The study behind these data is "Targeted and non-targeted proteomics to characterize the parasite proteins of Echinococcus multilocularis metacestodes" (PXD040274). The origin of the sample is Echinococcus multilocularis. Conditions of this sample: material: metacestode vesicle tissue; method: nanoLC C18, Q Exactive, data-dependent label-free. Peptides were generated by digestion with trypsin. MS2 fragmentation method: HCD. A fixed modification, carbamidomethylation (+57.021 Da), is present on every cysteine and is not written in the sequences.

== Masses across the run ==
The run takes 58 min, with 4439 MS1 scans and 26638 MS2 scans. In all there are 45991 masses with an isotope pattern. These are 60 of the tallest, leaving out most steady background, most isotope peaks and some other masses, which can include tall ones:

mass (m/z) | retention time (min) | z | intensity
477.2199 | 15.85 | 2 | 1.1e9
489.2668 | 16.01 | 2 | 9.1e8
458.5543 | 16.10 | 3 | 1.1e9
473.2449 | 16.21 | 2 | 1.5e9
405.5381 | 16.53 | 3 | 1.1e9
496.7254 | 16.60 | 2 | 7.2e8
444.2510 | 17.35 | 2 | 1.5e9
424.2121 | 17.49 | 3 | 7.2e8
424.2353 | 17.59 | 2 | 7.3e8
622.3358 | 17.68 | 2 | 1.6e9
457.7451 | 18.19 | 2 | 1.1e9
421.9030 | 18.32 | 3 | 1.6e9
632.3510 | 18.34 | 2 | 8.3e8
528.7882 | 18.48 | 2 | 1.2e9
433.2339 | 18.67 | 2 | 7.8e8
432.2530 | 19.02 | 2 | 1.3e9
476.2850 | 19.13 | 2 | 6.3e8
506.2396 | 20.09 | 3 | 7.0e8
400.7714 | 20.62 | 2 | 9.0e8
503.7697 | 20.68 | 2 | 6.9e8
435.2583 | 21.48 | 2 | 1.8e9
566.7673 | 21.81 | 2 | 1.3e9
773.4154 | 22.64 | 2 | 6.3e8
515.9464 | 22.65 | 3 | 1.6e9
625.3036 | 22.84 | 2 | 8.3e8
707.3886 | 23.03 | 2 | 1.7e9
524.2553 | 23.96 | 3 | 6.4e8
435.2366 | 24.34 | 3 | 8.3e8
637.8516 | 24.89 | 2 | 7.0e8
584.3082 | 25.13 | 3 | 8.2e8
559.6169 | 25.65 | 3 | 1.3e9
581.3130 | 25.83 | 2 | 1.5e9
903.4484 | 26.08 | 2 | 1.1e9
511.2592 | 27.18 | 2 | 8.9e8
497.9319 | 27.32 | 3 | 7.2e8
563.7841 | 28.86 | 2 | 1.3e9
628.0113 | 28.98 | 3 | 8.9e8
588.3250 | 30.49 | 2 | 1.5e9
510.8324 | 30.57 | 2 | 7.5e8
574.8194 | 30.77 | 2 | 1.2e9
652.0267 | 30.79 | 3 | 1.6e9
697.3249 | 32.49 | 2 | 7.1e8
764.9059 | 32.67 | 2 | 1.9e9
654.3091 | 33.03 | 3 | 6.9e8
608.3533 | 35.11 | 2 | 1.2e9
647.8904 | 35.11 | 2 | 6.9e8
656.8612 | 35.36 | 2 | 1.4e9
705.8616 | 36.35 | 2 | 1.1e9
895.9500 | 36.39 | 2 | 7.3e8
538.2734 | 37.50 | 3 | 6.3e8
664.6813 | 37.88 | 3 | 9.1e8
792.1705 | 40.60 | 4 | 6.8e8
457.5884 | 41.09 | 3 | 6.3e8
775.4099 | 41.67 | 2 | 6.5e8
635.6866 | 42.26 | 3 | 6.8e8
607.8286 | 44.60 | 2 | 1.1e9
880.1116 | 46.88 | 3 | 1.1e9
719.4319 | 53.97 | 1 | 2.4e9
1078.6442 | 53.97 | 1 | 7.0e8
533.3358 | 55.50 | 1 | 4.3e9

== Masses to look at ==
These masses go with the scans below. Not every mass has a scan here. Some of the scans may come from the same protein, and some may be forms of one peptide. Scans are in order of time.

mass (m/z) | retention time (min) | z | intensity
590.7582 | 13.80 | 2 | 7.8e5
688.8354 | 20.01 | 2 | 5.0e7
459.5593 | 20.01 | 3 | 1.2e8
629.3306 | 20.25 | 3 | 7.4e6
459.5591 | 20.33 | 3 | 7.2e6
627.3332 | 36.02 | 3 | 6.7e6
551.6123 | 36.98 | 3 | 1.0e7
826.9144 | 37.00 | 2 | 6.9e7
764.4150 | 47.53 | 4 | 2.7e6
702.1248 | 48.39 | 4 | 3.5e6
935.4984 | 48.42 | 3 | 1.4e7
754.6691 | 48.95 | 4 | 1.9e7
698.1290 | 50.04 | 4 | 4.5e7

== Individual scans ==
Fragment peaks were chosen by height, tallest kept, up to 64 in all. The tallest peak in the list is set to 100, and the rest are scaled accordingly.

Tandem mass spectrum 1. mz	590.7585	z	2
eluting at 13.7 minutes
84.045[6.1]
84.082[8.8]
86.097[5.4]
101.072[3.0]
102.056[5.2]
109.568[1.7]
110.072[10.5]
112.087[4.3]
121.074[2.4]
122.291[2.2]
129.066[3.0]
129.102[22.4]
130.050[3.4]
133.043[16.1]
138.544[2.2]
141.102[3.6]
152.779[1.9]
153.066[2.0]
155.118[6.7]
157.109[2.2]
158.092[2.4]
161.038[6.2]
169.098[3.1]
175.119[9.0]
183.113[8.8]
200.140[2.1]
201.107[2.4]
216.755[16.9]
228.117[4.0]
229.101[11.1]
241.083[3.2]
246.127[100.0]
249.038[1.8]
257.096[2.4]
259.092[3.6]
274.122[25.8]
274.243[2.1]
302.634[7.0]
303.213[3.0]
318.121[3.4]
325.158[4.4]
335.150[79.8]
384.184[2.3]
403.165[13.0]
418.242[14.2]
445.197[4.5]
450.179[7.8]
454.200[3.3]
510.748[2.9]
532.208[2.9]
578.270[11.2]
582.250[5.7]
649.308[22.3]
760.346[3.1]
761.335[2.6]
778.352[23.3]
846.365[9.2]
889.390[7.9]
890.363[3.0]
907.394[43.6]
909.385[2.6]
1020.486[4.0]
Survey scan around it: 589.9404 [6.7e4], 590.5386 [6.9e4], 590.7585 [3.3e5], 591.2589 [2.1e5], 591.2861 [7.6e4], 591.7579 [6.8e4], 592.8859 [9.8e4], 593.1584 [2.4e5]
Fragment assignments:
- 84.045: immonium E-H2O
- 84.082: immonium K-NH3
- 86.097: immonium L/I
- 102.056: immonium E
- 112.087: immonium R-NH3
- 133.043: a1
- 157.109: y1-H2O
- 158.092: y1-NH3
- 175.119: y1
- 200.140: internal AK
- 241.083: internal EE-H2O
- 246.127: a2
- 259.092: internal EE
- 274.122: b2
- 318.121: y2-NH3
- 325.158: y5²⁺
- 335.150: y2
- 403.165: b3
- 445.197: y7-H2O²⁺
- 450.179: y3
- 454.200: y7²⁺
- 510.748: y8²⁺
- 532.208: b4
- 578.270: y4
- 582.250: precursor-NH3²⁺
- 649.308: y5
- 760.346: y6-H2O
- 778.352: y6
- 846.365: b7
- 889.390: y7-H2O
- 890.363: y7-NH3
- 907.394: y7
- 1020.486: y8
Best match: CLEEAKDCR (99%)
Source protein: 2 amino 3 ketobutyrate coenzyme A ligase (EmuJ_000107200, A0A087VY86)

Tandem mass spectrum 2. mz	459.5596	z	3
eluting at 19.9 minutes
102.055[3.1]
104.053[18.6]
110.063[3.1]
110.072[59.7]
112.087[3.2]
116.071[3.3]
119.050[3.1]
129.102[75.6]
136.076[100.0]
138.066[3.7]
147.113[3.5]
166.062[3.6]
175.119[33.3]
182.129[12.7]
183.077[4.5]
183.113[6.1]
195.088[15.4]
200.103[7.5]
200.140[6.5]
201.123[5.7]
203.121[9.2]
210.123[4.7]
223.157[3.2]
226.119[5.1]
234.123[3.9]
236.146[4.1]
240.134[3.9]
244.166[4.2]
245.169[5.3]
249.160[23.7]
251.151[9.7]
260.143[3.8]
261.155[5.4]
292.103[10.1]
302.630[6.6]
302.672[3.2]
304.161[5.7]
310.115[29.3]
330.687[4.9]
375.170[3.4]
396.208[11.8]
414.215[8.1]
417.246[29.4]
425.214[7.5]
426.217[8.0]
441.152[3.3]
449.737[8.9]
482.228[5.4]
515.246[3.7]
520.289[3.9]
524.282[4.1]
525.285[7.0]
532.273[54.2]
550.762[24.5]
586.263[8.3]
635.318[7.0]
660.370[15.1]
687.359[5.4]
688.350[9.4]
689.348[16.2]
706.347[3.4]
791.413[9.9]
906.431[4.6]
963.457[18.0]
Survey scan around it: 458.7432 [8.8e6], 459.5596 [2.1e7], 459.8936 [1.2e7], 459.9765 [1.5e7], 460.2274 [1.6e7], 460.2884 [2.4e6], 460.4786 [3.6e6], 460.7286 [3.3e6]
Fragment assignments:
- 102.055: immonium E
- 104.053: immonium M
- 110.072: immonium H
- 112.087: immonium R-NH3
- 136.076: immonium Y
- 175.119: y1
- 195.088: internal HG
- 223.157: internal LH-CO
- 249.160: a2
- 251.151: internal LH
- 260.143: internal MK
- 304.161: y2
- 310.115: internal HGD
- 330.687: y5²⁺
- 375.170: internal DMK
- 396.208: y6²⁺
- 414.215: b3
- 417.246: y3
- 482.228: y8²⁺
- 515.246: y4-NH3
- 532.273: y4
- 550.762: y9²⁺
- 586.263: b5
- 660.370: y5
- 791.413: y6
- 906.431: y7
- 963.457: y8
Best match: YLHGDMKDLER (99%)
Source protein: 2 amino 3 ketobutyrate coenzyme A ligase (EmuJ_000107200, A0A087VY86)

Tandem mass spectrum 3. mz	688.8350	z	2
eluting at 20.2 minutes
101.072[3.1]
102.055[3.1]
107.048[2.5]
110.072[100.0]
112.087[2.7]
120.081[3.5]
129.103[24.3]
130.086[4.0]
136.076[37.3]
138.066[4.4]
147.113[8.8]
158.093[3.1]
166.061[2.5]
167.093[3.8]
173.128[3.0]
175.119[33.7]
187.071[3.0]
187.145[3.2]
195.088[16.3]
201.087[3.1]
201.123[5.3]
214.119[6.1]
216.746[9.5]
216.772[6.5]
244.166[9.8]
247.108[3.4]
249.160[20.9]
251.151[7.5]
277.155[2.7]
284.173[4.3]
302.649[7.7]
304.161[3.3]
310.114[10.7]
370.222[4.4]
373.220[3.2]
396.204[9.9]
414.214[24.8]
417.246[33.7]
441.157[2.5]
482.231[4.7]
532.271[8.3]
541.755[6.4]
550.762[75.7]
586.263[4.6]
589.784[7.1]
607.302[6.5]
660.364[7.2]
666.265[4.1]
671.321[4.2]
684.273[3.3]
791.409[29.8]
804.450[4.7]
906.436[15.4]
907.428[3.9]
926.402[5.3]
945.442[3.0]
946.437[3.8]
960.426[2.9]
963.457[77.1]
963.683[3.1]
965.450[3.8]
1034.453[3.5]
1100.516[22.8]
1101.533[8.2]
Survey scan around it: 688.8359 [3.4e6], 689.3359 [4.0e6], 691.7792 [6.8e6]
Same neutral mass as scan 2, at another charge and at about the same time. Shared peaks include scan 2's y4, y5, y6, y6²⁺, y7, y8, y8²⁺ and y9²⁺.
Fragment assignments:
- 102.055: immonium E
- 110.072: immonium H
- 112.087: immonium R-NH3
- 136.076: immonium Y
- 158.093: y1-NH3
- 167.093: internal HG-CO
- 175.119: y1
- 195.088: internal HG
- 249.160: a2
- 251.151: internal LH
- 277.155: b2
- 304.161: y2
- 310.114: internal HGD
- 396.204: y6²⁺
- 414.214: b3
- 417.246: y3
- 441.157: internal HGDM
- 482.231: y8²⁺
- 532.271: y4
- 541.755: y9-H2O²⁺
- 550.762: y9²⁺
- 586.263: b5
- 607.302: y10²⁺
- 660.364: y5
- 791.409: y6
- 906.436: y7
- 945.442: y8-H2O
- 946.437: y8-NH3
- 960.426: b8
- 963.457: y8
- 1100.516: y9
Best match: YLHGDMKDLER (99%)
Source protein: 2 amino 3 ketobutyrate coenzyme A ligase (EmuJ_000107200, A0A087VY86)

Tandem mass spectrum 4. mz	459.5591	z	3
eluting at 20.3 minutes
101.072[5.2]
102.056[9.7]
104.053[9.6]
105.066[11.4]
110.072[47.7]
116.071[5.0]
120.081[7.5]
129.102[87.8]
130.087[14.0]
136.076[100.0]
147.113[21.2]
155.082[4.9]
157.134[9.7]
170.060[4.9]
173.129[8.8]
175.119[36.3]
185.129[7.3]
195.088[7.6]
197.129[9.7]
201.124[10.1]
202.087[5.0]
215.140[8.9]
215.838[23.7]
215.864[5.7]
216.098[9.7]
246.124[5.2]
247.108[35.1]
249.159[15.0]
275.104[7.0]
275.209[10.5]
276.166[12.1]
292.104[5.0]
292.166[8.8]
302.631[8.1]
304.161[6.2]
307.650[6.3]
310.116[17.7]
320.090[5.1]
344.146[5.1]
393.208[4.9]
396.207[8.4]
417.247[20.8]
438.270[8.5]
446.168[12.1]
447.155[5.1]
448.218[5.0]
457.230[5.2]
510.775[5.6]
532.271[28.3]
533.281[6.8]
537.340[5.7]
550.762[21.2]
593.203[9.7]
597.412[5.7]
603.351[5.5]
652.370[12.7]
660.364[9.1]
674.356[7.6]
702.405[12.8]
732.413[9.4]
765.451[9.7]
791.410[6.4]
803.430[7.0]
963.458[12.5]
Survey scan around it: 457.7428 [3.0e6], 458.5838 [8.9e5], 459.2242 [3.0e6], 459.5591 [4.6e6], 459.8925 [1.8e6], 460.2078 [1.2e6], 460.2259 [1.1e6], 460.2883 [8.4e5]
The same neutral mass as scan 3, in a different charge state and at about the same time. Shared peaks include that scan's y2, y3, y4, y5, y6, y6²⁺, y8 and y9²⁺.
Fragment assignments:
- 102.056: immonium E
- 104.053: immonium M
- 110.072: immonium H
- 136.076: immonium Y
- 175.119: y1
- 249.159: a2
- 304.161: y2
- 310.116: internal HGD
- 396.207: y6²⁺
- 417.247: y3
- 532.271: y4
- 550.762: y9²⁺
- 660.364: y5
- 791.410: y6
- 963.458: y8
Best match: YLHGDMKDLER (99%)
Source protein: 2 amino 3 ketobutyrate coenzyme A ligase (EmuJ_000107200, A0A087VY86)

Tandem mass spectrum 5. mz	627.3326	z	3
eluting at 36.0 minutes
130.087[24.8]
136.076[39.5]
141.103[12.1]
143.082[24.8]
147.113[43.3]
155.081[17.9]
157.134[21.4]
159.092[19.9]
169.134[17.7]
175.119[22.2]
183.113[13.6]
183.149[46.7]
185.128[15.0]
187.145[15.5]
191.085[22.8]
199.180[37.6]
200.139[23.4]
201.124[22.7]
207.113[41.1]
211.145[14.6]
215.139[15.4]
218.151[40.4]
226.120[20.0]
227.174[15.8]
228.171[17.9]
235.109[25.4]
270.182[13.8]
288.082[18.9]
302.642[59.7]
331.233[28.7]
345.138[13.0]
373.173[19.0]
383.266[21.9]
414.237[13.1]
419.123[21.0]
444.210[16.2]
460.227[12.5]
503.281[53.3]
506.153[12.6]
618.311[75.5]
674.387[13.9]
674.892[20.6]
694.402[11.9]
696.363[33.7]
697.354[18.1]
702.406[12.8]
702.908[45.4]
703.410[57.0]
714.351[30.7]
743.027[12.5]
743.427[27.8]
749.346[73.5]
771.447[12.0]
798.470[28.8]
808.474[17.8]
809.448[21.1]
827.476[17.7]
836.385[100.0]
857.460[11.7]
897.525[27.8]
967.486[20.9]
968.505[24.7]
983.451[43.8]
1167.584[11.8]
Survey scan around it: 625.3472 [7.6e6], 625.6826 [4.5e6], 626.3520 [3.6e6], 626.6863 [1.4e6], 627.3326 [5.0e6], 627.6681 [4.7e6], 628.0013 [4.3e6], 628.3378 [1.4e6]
Fragment assignments:
- 130.087: y1-NH3
- 147.113: y1
- 200.139: y2-H2O
- 201.124: y2-NH3
- 211.145: b2-NH3
- 218.151: y2
- 228.171: b2
- 288.082: internal DGD
- 331.233: y3
- 345.138: internal ATDG
- 373.173: internal TDGV
- 419.123: internal MDGD
- 503.281: y5
- 618.311: y6
- 749.346: y7
- 798.470: b8
- 836.385: y8
- 897.525: b9
- 983.451: y9
Best match: VKLIATDGVFSMDGDIAK (99%)
Source protein: 2 amino 3 ketobutyrate coenzyme A ligase (EmuJ_000107200, A0A087VY86)

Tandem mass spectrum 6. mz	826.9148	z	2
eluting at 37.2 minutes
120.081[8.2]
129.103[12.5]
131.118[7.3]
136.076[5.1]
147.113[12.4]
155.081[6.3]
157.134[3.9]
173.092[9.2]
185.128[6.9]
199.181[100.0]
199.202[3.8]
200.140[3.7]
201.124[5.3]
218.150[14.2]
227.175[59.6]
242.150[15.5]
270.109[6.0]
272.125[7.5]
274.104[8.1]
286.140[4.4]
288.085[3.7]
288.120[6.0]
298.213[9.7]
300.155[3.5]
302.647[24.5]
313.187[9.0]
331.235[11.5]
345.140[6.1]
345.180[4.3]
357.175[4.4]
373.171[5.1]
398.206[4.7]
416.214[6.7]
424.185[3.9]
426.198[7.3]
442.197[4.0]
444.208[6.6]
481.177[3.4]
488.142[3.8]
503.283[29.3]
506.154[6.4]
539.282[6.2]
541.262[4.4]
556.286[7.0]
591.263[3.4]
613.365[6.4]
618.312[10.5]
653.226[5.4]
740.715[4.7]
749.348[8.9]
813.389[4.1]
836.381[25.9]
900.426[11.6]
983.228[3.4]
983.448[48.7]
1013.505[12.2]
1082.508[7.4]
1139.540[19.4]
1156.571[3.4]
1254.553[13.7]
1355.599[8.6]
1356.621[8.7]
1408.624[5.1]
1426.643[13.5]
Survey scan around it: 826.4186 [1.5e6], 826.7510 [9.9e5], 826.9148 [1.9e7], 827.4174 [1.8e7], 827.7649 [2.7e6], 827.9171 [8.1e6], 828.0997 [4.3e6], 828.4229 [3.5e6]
Relative to scan 5, the neutral mass is about 227.16 Da lighter. The peaks in common include that scan's y1, y2, y3, y5, y6, y7, y8 and y9.
Fragment assignments:
- 120.081: immonium F
- 129.103: y1-H2O
- 147.113: y1
- 155.081: internal AT-H2O
- 157.134: internal IA-CO
- 173.092: internal AT
- 185.128: internal IA
- 199.181: a2
- 200.140: y2-H2O
- 201.124: y2-NH3
- 218.150: y2
- 227.175: b2
- 270.109: internal ATD-H2O
- 272.125: internal DGV
- 274.104: internal TDG
- 286.140: internal GDI
- 288.085: internal DGD
- 288.120: internal ATD
- 298.213: b3
- 300.155: internal DIA
- 331.235: y3
- 345.140: internal ATDG
- 357.175: internal GDIA
- 373.171: internal TDGV
- 481.177: internal FSMD
- 503.283: y5
- 618.312: y6
- 749.348: y7
- 836.381: y8
- 983.448: y9
- 1082.508: y10
- 1139.540: y11
- 1254.553: y12
- 1355.599: y13
- 1408.624: y14-H2O
- 1426.643: y14
Best match: LIATDGVFSMDGDIAK (99%)
Source protein: 2 amino 3 ketobutyrate coenzyme A ligase (EmuJ_000107200, A0A087VY86)

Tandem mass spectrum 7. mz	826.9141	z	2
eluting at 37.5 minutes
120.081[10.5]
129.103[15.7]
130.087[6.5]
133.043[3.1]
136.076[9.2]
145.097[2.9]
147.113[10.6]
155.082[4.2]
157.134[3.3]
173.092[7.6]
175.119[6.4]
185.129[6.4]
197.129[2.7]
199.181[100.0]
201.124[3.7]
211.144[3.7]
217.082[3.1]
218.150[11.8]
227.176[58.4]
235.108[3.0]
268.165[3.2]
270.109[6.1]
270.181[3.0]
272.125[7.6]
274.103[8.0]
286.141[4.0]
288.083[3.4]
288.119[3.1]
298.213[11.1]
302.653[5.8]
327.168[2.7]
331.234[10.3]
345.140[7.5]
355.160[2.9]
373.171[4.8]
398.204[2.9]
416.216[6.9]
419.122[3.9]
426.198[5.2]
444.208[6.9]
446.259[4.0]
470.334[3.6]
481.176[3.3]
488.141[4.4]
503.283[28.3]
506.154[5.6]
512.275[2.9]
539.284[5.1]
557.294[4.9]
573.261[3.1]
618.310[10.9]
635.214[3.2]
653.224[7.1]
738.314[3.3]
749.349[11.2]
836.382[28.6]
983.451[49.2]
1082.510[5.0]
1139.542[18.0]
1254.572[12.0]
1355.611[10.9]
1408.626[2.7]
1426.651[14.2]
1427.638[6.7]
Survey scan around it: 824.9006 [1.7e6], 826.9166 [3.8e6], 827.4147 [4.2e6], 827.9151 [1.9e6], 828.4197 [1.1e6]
The same precursor as scan 6 and at about the same time. Recurring here: that scan's y7, y8, y9, y10, y11, y12, y13 and y14.
Fragment assignments:
- 120.081: immonium F
- 129.103: y1-H2O
- 130.087: y1-NH3
- 145.097: internal AT-CO
- 147.113: y1
- 155.082: internal AT-H2O
- 157.134: internal IA-CO
- 173.092: internal AT
- 185.129: internal IA
- 199.181: a2
- 201.124: y2-NH3
- 217.082: internal TD
- 218.150: y2
- 227.176: b2
- 235.108: internal FS
- 270.109: internal ATD-H2O
- 272.125: internal DGV
- 274.103: internal TDG
- 286.141: internal GDI
- 288.083: internal DGD
- 288.119: internal ATD
- 298.213: b3
- 331.234: y3
- 345.140: internal ATDG
- 373.171: internal TDGV
- 419.122: internal MDGD
- 446.259: y4
- 481.176: internal FSMD
- 503.283: y5
- 618.310: y6
- 749.349: y7
- 836.382: y8
- 983.451: y9
- 1082.510: y10
- 1139.542: y11
- 1254.572: y12
- 1355.611: y13
- 1426.651: y14
Best match: LIATDGVFSMDGDIAK (99%)
Source protein: 2 amino 3 ketobutyrate coenzyme A ligase (EmuJ_000107200, A0A087VY86)

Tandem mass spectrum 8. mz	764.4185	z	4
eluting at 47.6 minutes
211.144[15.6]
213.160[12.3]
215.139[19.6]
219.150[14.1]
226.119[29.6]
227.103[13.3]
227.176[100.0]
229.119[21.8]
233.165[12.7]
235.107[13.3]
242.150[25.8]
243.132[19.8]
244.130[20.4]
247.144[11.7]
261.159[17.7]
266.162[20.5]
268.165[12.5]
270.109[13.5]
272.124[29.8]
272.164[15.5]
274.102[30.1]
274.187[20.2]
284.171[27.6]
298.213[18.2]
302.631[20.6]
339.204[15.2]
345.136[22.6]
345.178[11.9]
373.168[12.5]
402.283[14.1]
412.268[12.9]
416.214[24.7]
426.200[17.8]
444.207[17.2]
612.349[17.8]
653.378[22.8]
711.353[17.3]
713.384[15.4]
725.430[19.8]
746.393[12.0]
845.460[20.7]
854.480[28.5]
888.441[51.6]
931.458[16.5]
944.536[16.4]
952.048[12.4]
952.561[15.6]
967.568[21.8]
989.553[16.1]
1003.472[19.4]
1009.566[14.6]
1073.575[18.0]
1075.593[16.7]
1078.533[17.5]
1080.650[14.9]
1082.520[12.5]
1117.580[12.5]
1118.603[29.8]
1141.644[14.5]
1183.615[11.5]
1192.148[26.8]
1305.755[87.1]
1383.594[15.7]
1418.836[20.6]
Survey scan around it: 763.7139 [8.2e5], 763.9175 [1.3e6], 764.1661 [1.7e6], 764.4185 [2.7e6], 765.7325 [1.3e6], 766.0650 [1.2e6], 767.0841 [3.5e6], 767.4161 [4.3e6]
Fragment assignments:
- 227.176: b2
- 266.162: y2-H2O
- 272.124: internal DGV
- 274.102: internal TDG
- 284.171: y2
- 298.213: b3
- 339.204: internal LPQ
- 412.268: y3
- 612.349: y5
- 653.378: y11²⁺
- 725.430: y6
- 854.480: y7
- 952.048: y17²⁺
- 967.568: y8
- 1009.566: y18²⁺
- 1080.650: y9
- 1118.603: y20²⁺
- 1183.615: y21-NH3²⁺
- 1192.148: y21²⁺
- 1305.755: y11
- 1418.836: y12
Best match: LIATDGVFSMDGDIAKLPQILELAEKHK isolated at M+2 (99%)
Source protein: 2 amino 3 ketobutyrate coenzyme A ligase (EmuJ_000107200, A0A087VY86)

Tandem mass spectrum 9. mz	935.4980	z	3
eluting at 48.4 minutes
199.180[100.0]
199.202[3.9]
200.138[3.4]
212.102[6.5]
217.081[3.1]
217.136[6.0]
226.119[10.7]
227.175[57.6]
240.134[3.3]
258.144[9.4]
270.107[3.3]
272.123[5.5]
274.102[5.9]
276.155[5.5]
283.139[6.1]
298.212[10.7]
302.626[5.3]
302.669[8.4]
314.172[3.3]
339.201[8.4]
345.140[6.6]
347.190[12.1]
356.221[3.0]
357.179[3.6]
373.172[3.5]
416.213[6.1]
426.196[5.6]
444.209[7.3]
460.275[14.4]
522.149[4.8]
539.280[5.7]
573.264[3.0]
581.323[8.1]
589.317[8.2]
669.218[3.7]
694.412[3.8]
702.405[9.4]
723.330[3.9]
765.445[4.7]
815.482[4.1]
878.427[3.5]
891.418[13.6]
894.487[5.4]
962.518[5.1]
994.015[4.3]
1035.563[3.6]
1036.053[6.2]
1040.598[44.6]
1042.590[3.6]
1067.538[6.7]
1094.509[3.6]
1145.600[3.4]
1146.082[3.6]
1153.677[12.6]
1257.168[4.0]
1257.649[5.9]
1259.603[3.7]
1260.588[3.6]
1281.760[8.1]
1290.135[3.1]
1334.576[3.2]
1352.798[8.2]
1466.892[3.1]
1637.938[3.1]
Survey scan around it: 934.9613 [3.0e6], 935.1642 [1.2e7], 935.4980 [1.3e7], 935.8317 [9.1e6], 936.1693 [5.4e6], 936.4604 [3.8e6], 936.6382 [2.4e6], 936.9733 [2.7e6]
Fragment assignments:
- 199.180: a2
- 200.138: internal AK
- 217.081: internal TD
- 226.119: internal PQ
- 227.175: b2
- 258.144: y2-H2O
- 272.123: internal DGV
- 274.102: internal TDG
- 276.155: y2
- 298.212: b3
- 314.172: internal ELA
- 339.201: internal LPQ
- 345.140: internal ATDG
- 347.190: y3
- 373.172: internal TDGV
- 460.275: y4
- 581.323: internal PQILE
- 589.317: y5
- 694.412: internal PQILEL
- 702.405: y6
- 815.482: y7
- 994.015: y18²⁺
- 1040.598: y9
- 1067.538: y19²⁺
- 1145.600: y21²⁺
- 1153.677: y10
- 1281.760: y11
- 1352.798: y12
- 1637.938: y15
Best match: LIATDGVFSM[Oxidation]DGDIAKLPQILELAEK isolated at M+1 (99%)
Source protein: 2 amino 3 ketobutyrate coenzyme A ligase (EmuJ_000107200, A0A087VY86)

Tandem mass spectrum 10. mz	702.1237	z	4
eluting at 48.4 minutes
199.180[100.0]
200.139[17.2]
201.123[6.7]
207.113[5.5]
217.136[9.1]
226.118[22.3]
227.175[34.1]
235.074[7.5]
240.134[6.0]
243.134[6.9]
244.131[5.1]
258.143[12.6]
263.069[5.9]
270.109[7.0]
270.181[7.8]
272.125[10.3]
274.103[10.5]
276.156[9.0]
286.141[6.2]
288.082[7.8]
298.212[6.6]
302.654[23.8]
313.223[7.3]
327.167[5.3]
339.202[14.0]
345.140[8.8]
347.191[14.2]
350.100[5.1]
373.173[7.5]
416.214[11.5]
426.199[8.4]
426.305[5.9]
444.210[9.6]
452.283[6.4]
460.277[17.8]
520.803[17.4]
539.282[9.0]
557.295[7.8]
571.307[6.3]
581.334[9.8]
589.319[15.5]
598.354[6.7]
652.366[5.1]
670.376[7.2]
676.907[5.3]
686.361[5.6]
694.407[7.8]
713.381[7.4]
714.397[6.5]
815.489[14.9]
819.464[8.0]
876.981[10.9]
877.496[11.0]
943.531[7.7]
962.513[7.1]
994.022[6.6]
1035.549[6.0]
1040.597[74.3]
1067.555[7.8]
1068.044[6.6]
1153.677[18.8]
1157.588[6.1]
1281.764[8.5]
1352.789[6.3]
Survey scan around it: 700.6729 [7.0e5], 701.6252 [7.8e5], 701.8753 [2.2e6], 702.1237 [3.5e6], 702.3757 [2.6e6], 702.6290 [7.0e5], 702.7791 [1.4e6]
Fragment assignments:
- 199.180: a2
- 200.139: internal AK
- 226.118: internal PQ
- 227.175: b2
- 235.074: internal SM[Oxidation]
- 243.134: internal LE
- 258.143: y2-H2O
- 263.069: internal M[Oxidation]D
- 272.125: internal DGV
- 274.103: internal TDG
- 276.156: y2
- 286.141: internal GDI
- 288.082: internal DGD
- 298.212: b3
- 313.223: internal IAK
- 339.202: internal LPQ
- 345.140: internal ATDG
- 347.191: y3
- 350.100: internal SM[Oxidation]D
- 373.173: internal TDGV
- 426.305: internal IAKL
- 452.283: internal LPQI
- 460.277: y4
- 520.803: y9²⁺
- 571.307: b6
- 589.319: y5
- 652.366: b7-H2O
- 670.376: b7
- 676.907: y12²⁺
- 694.407: internal PQILEL
- 815.489: y7
- 819.464: y15²⁺
- 876.981: y16²⁺
- 943.531: y8
- 994.022: y18²⁺
- 1040.597: y9
- 1067.555: y19²⁺
- 1153.677: y10
- 1281.764: y11
Best match: LIATDGVFSM[Oxidation]DGDIAKLPQILELAEK isolated at M+2 (99%)
Source protein: 2 amino 3 ketobutyrate coenzyme A ligase (EmuJ_000107200, A0A087VY86)

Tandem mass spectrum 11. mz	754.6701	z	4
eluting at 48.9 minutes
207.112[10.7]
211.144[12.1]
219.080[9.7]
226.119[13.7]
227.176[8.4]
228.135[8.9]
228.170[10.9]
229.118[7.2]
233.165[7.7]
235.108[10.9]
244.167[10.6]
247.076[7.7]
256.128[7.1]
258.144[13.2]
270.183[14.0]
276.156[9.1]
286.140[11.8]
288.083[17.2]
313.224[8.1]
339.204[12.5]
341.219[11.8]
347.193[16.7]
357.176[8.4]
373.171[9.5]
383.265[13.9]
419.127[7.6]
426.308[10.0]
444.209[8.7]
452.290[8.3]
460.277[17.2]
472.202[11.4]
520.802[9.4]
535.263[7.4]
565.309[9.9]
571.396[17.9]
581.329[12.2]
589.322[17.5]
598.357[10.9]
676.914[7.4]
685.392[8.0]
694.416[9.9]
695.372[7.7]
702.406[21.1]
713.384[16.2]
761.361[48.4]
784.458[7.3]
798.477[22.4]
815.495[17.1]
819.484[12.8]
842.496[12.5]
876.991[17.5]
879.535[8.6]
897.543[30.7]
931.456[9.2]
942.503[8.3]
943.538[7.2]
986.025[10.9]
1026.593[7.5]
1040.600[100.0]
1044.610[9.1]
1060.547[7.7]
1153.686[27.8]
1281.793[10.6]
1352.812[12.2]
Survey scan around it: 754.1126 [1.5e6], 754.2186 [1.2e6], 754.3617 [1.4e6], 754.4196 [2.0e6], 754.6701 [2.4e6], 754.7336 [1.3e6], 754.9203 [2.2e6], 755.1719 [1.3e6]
Fragment assignments:
- 207.112: internal FS-CO
- 211.144: b2-NH3
- 219.080: internal SM
- 226.119: internal PQ
- 227.176: internal LI
- 228.170: b2
- 229.118: internal DI
- 235.108: internal FS
- 247.076: internal MD
- 258.144: y2-H2O
- 276.156: y2
- 286.140: internal GDI
- 288.083: internal DGD
- 313.224: internal IAK
- 339.204: internal LPQ
- 347.193: y3
- 357.176: internal GDIA
- 373.171: internal TDGV
- 426.308: internal KLIA
- 452.290: internal LPQI
- 460.277: y4
- 520.802: y9²⁺
- 581.329: internal PQILE
- 589.322: y5
- 676.914: y12²⁺
- 694.416: internal PQILEL
- 702.406: y6
- 798.477: b8
- 815.495: y7
- 819.484: y15²⁺
- 876.991: y16²⁺
- 879.535: b9-H2O
- 897.543: b9
- 942.503: y17²⁺
- 943.538: y8
- 986.025: y18²⁺
- 1026.593: b10-H2O
- 1040.600: y9
- 1044.610: b10
- 1153.686: y10
- 1281.793: y11
- 1352.812: y12
Best match: VKLIATDGVFSMDGDIAKLPQILELAEK isolated at M+1 (99%)
Source protein: 2 amino 3 ketobutyrate coenzyme A ligase (EmuJ_000107200, A0A087VY86)

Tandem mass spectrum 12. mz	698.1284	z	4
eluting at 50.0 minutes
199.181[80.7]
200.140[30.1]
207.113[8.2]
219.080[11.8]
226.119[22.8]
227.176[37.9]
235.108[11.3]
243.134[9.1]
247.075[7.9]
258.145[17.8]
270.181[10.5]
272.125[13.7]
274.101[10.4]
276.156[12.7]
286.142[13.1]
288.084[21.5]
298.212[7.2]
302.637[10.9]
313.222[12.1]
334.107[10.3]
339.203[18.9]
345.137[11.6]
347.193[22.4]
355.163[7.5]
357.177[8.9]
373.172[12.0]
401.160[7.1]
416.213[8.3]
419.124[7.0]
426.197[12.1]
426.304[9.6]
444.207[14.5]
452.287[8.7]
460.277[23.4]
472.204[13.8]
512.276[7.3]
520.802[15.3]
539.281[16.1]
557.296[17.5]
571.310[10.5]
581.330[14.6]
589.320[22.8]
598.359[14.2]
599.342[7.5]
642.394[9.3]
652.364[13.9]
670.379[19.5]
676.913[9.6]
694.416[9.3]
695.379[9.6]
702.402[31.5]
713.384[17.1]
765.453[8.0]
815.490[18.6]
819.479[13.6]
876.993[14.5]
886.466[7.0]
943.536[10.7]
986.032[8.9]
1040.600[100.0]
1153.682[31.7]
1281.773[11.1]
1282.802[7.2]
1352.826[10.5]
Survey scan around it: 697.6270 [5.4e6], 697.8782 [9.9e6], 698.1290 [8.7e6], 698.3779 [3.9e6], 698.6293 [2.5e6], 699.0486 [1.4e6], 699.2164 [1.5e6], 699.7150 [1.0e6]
Fragment assignments:
- 199.181: a2
- 200.140: internal AK
- 207.113: internal FS-CO
- 219.080: internal SM
- 226.119: internal PQ
- 227.176: b2
- 235.108: internal FS
- 243.134: internal LE
- 247.075: internal MD
- 258.145: y2-H2O
- 272.125: internal DGV
- 276.156: y2
- 286.142: internal GDI
- 288.084: internal DGD
- 298.212: b3
- 313.222: internal IAK
- 334.107: internal SMD
- 339.203: internal LPQ
- 347.193: y3
- 357.177: internal GDIA
- 373.172: internal TDGV
- 419.124: internal MDGD
- 452.287: internal LPQI
- 460.277: y4
- 520.802: y9²⁺
- 571.310: b6
- 581.330: internal PQILE
- 589.320: y5
- 652.364: b7-H2O
- 670.379: b7
- 676.913: y12²⁺
- 694.416: internal PQILEL
- 702.402: y6
- 815.490: y7
- 819.479: y15²⁺
- 876.993: y16²⁺
- 886.466: b9-H2O
- 986.032: y18²⁺
- 1040.600: y9
- 1153.682: y10
- 1281.773: y11
- 1352.826: y12
Best match: LIATDGVFSMDGDIAKLPQILELAEK isolated at M+2 (99%)
Source protein: 2 amino 3 ketobutyrate coenzyme A ligase (EmuJ_000107200, A0A087VY86)

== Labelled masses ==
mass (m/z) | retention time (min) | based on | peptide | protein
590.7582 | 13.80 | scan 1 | CLEEAKDCR | 2 amino 3 ketobutyrate coenzyme A ligase (A0A087VY86)
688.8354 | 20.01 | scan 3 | YLHGDMKDLER | 2 amino 3 ketobutyrate coenzyme A ligase (A0A087VY86)
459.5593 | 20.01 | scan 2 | YLHGDMKDLER | 2 amino 3 ketobutyrate coenzyme A ligase (A0A087VY86)
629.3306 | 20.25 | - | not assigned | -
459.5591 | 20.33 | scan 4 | YLHGDMKDLER | 2 amino 3 ketobutyrate coenzyme A ligase (A0A087VY86)
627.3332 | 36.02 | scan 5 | VKLIATDGVFSMDGDIAK | 2 amino 3 ketobutyrate coenzyme A ligase (A0A087VY86)
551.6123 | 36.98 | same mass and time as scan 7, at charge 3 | LIATDGVFSMDGDIAK | 2 amino 3 ketobutyrate coenzyme A ligase (A0A087VY86)
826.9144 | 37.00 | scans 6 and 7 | LIATDGVFSMDGDIAK | 2 amino 3 ketobutyrate coenzyme A ligase (A0A087VY86)
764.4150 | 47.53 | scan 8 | LIATDGVFSMDGDIAKLPQILELAEKHK isolated at M+2 | 2 amino 3 ketobutyrate coenzyme A ligase (A0A087VY86)
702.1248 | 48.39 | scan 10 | LIATDGVFSM[Oxidation]DGDIAKLPQILELAEK isolated at M+2 | 2 amino 3 ketobutyrate coenzyme A ligase (A0A087VY86)
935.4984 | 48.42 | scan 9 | LIATDGVFSM[Oxidation]DGDIAKLPQILELAEK isolated at M+1 | 2 amino 3 ketobutyrate coenzyme A ligase (A0A087VY86)
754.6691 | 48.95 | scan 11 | VKLIATDGVFSMDGDIAKLPQILELAEK isolated at M+1 | 2 amino 3 ketobutyrate coenzyme A ligase (A0A087VY86)
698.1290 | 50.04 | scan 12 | LIATDGVFSMDGDIAKLPQILELAEK isolated at M+2 | 2 amino 3 ketobutyrate coenzyme A ligase (A0A087VY86)

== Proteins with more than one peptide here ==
- Scans 1, 2, 3, 4, 5, 6, 7, 8, 9, 10, 11 and 12: 7 peptides of 2 amino 3 ketobutyrate coenzyme A ligase (EmuJ_000107200, A0A087VY86). These scans cover residues 177-226 of its 421 residues.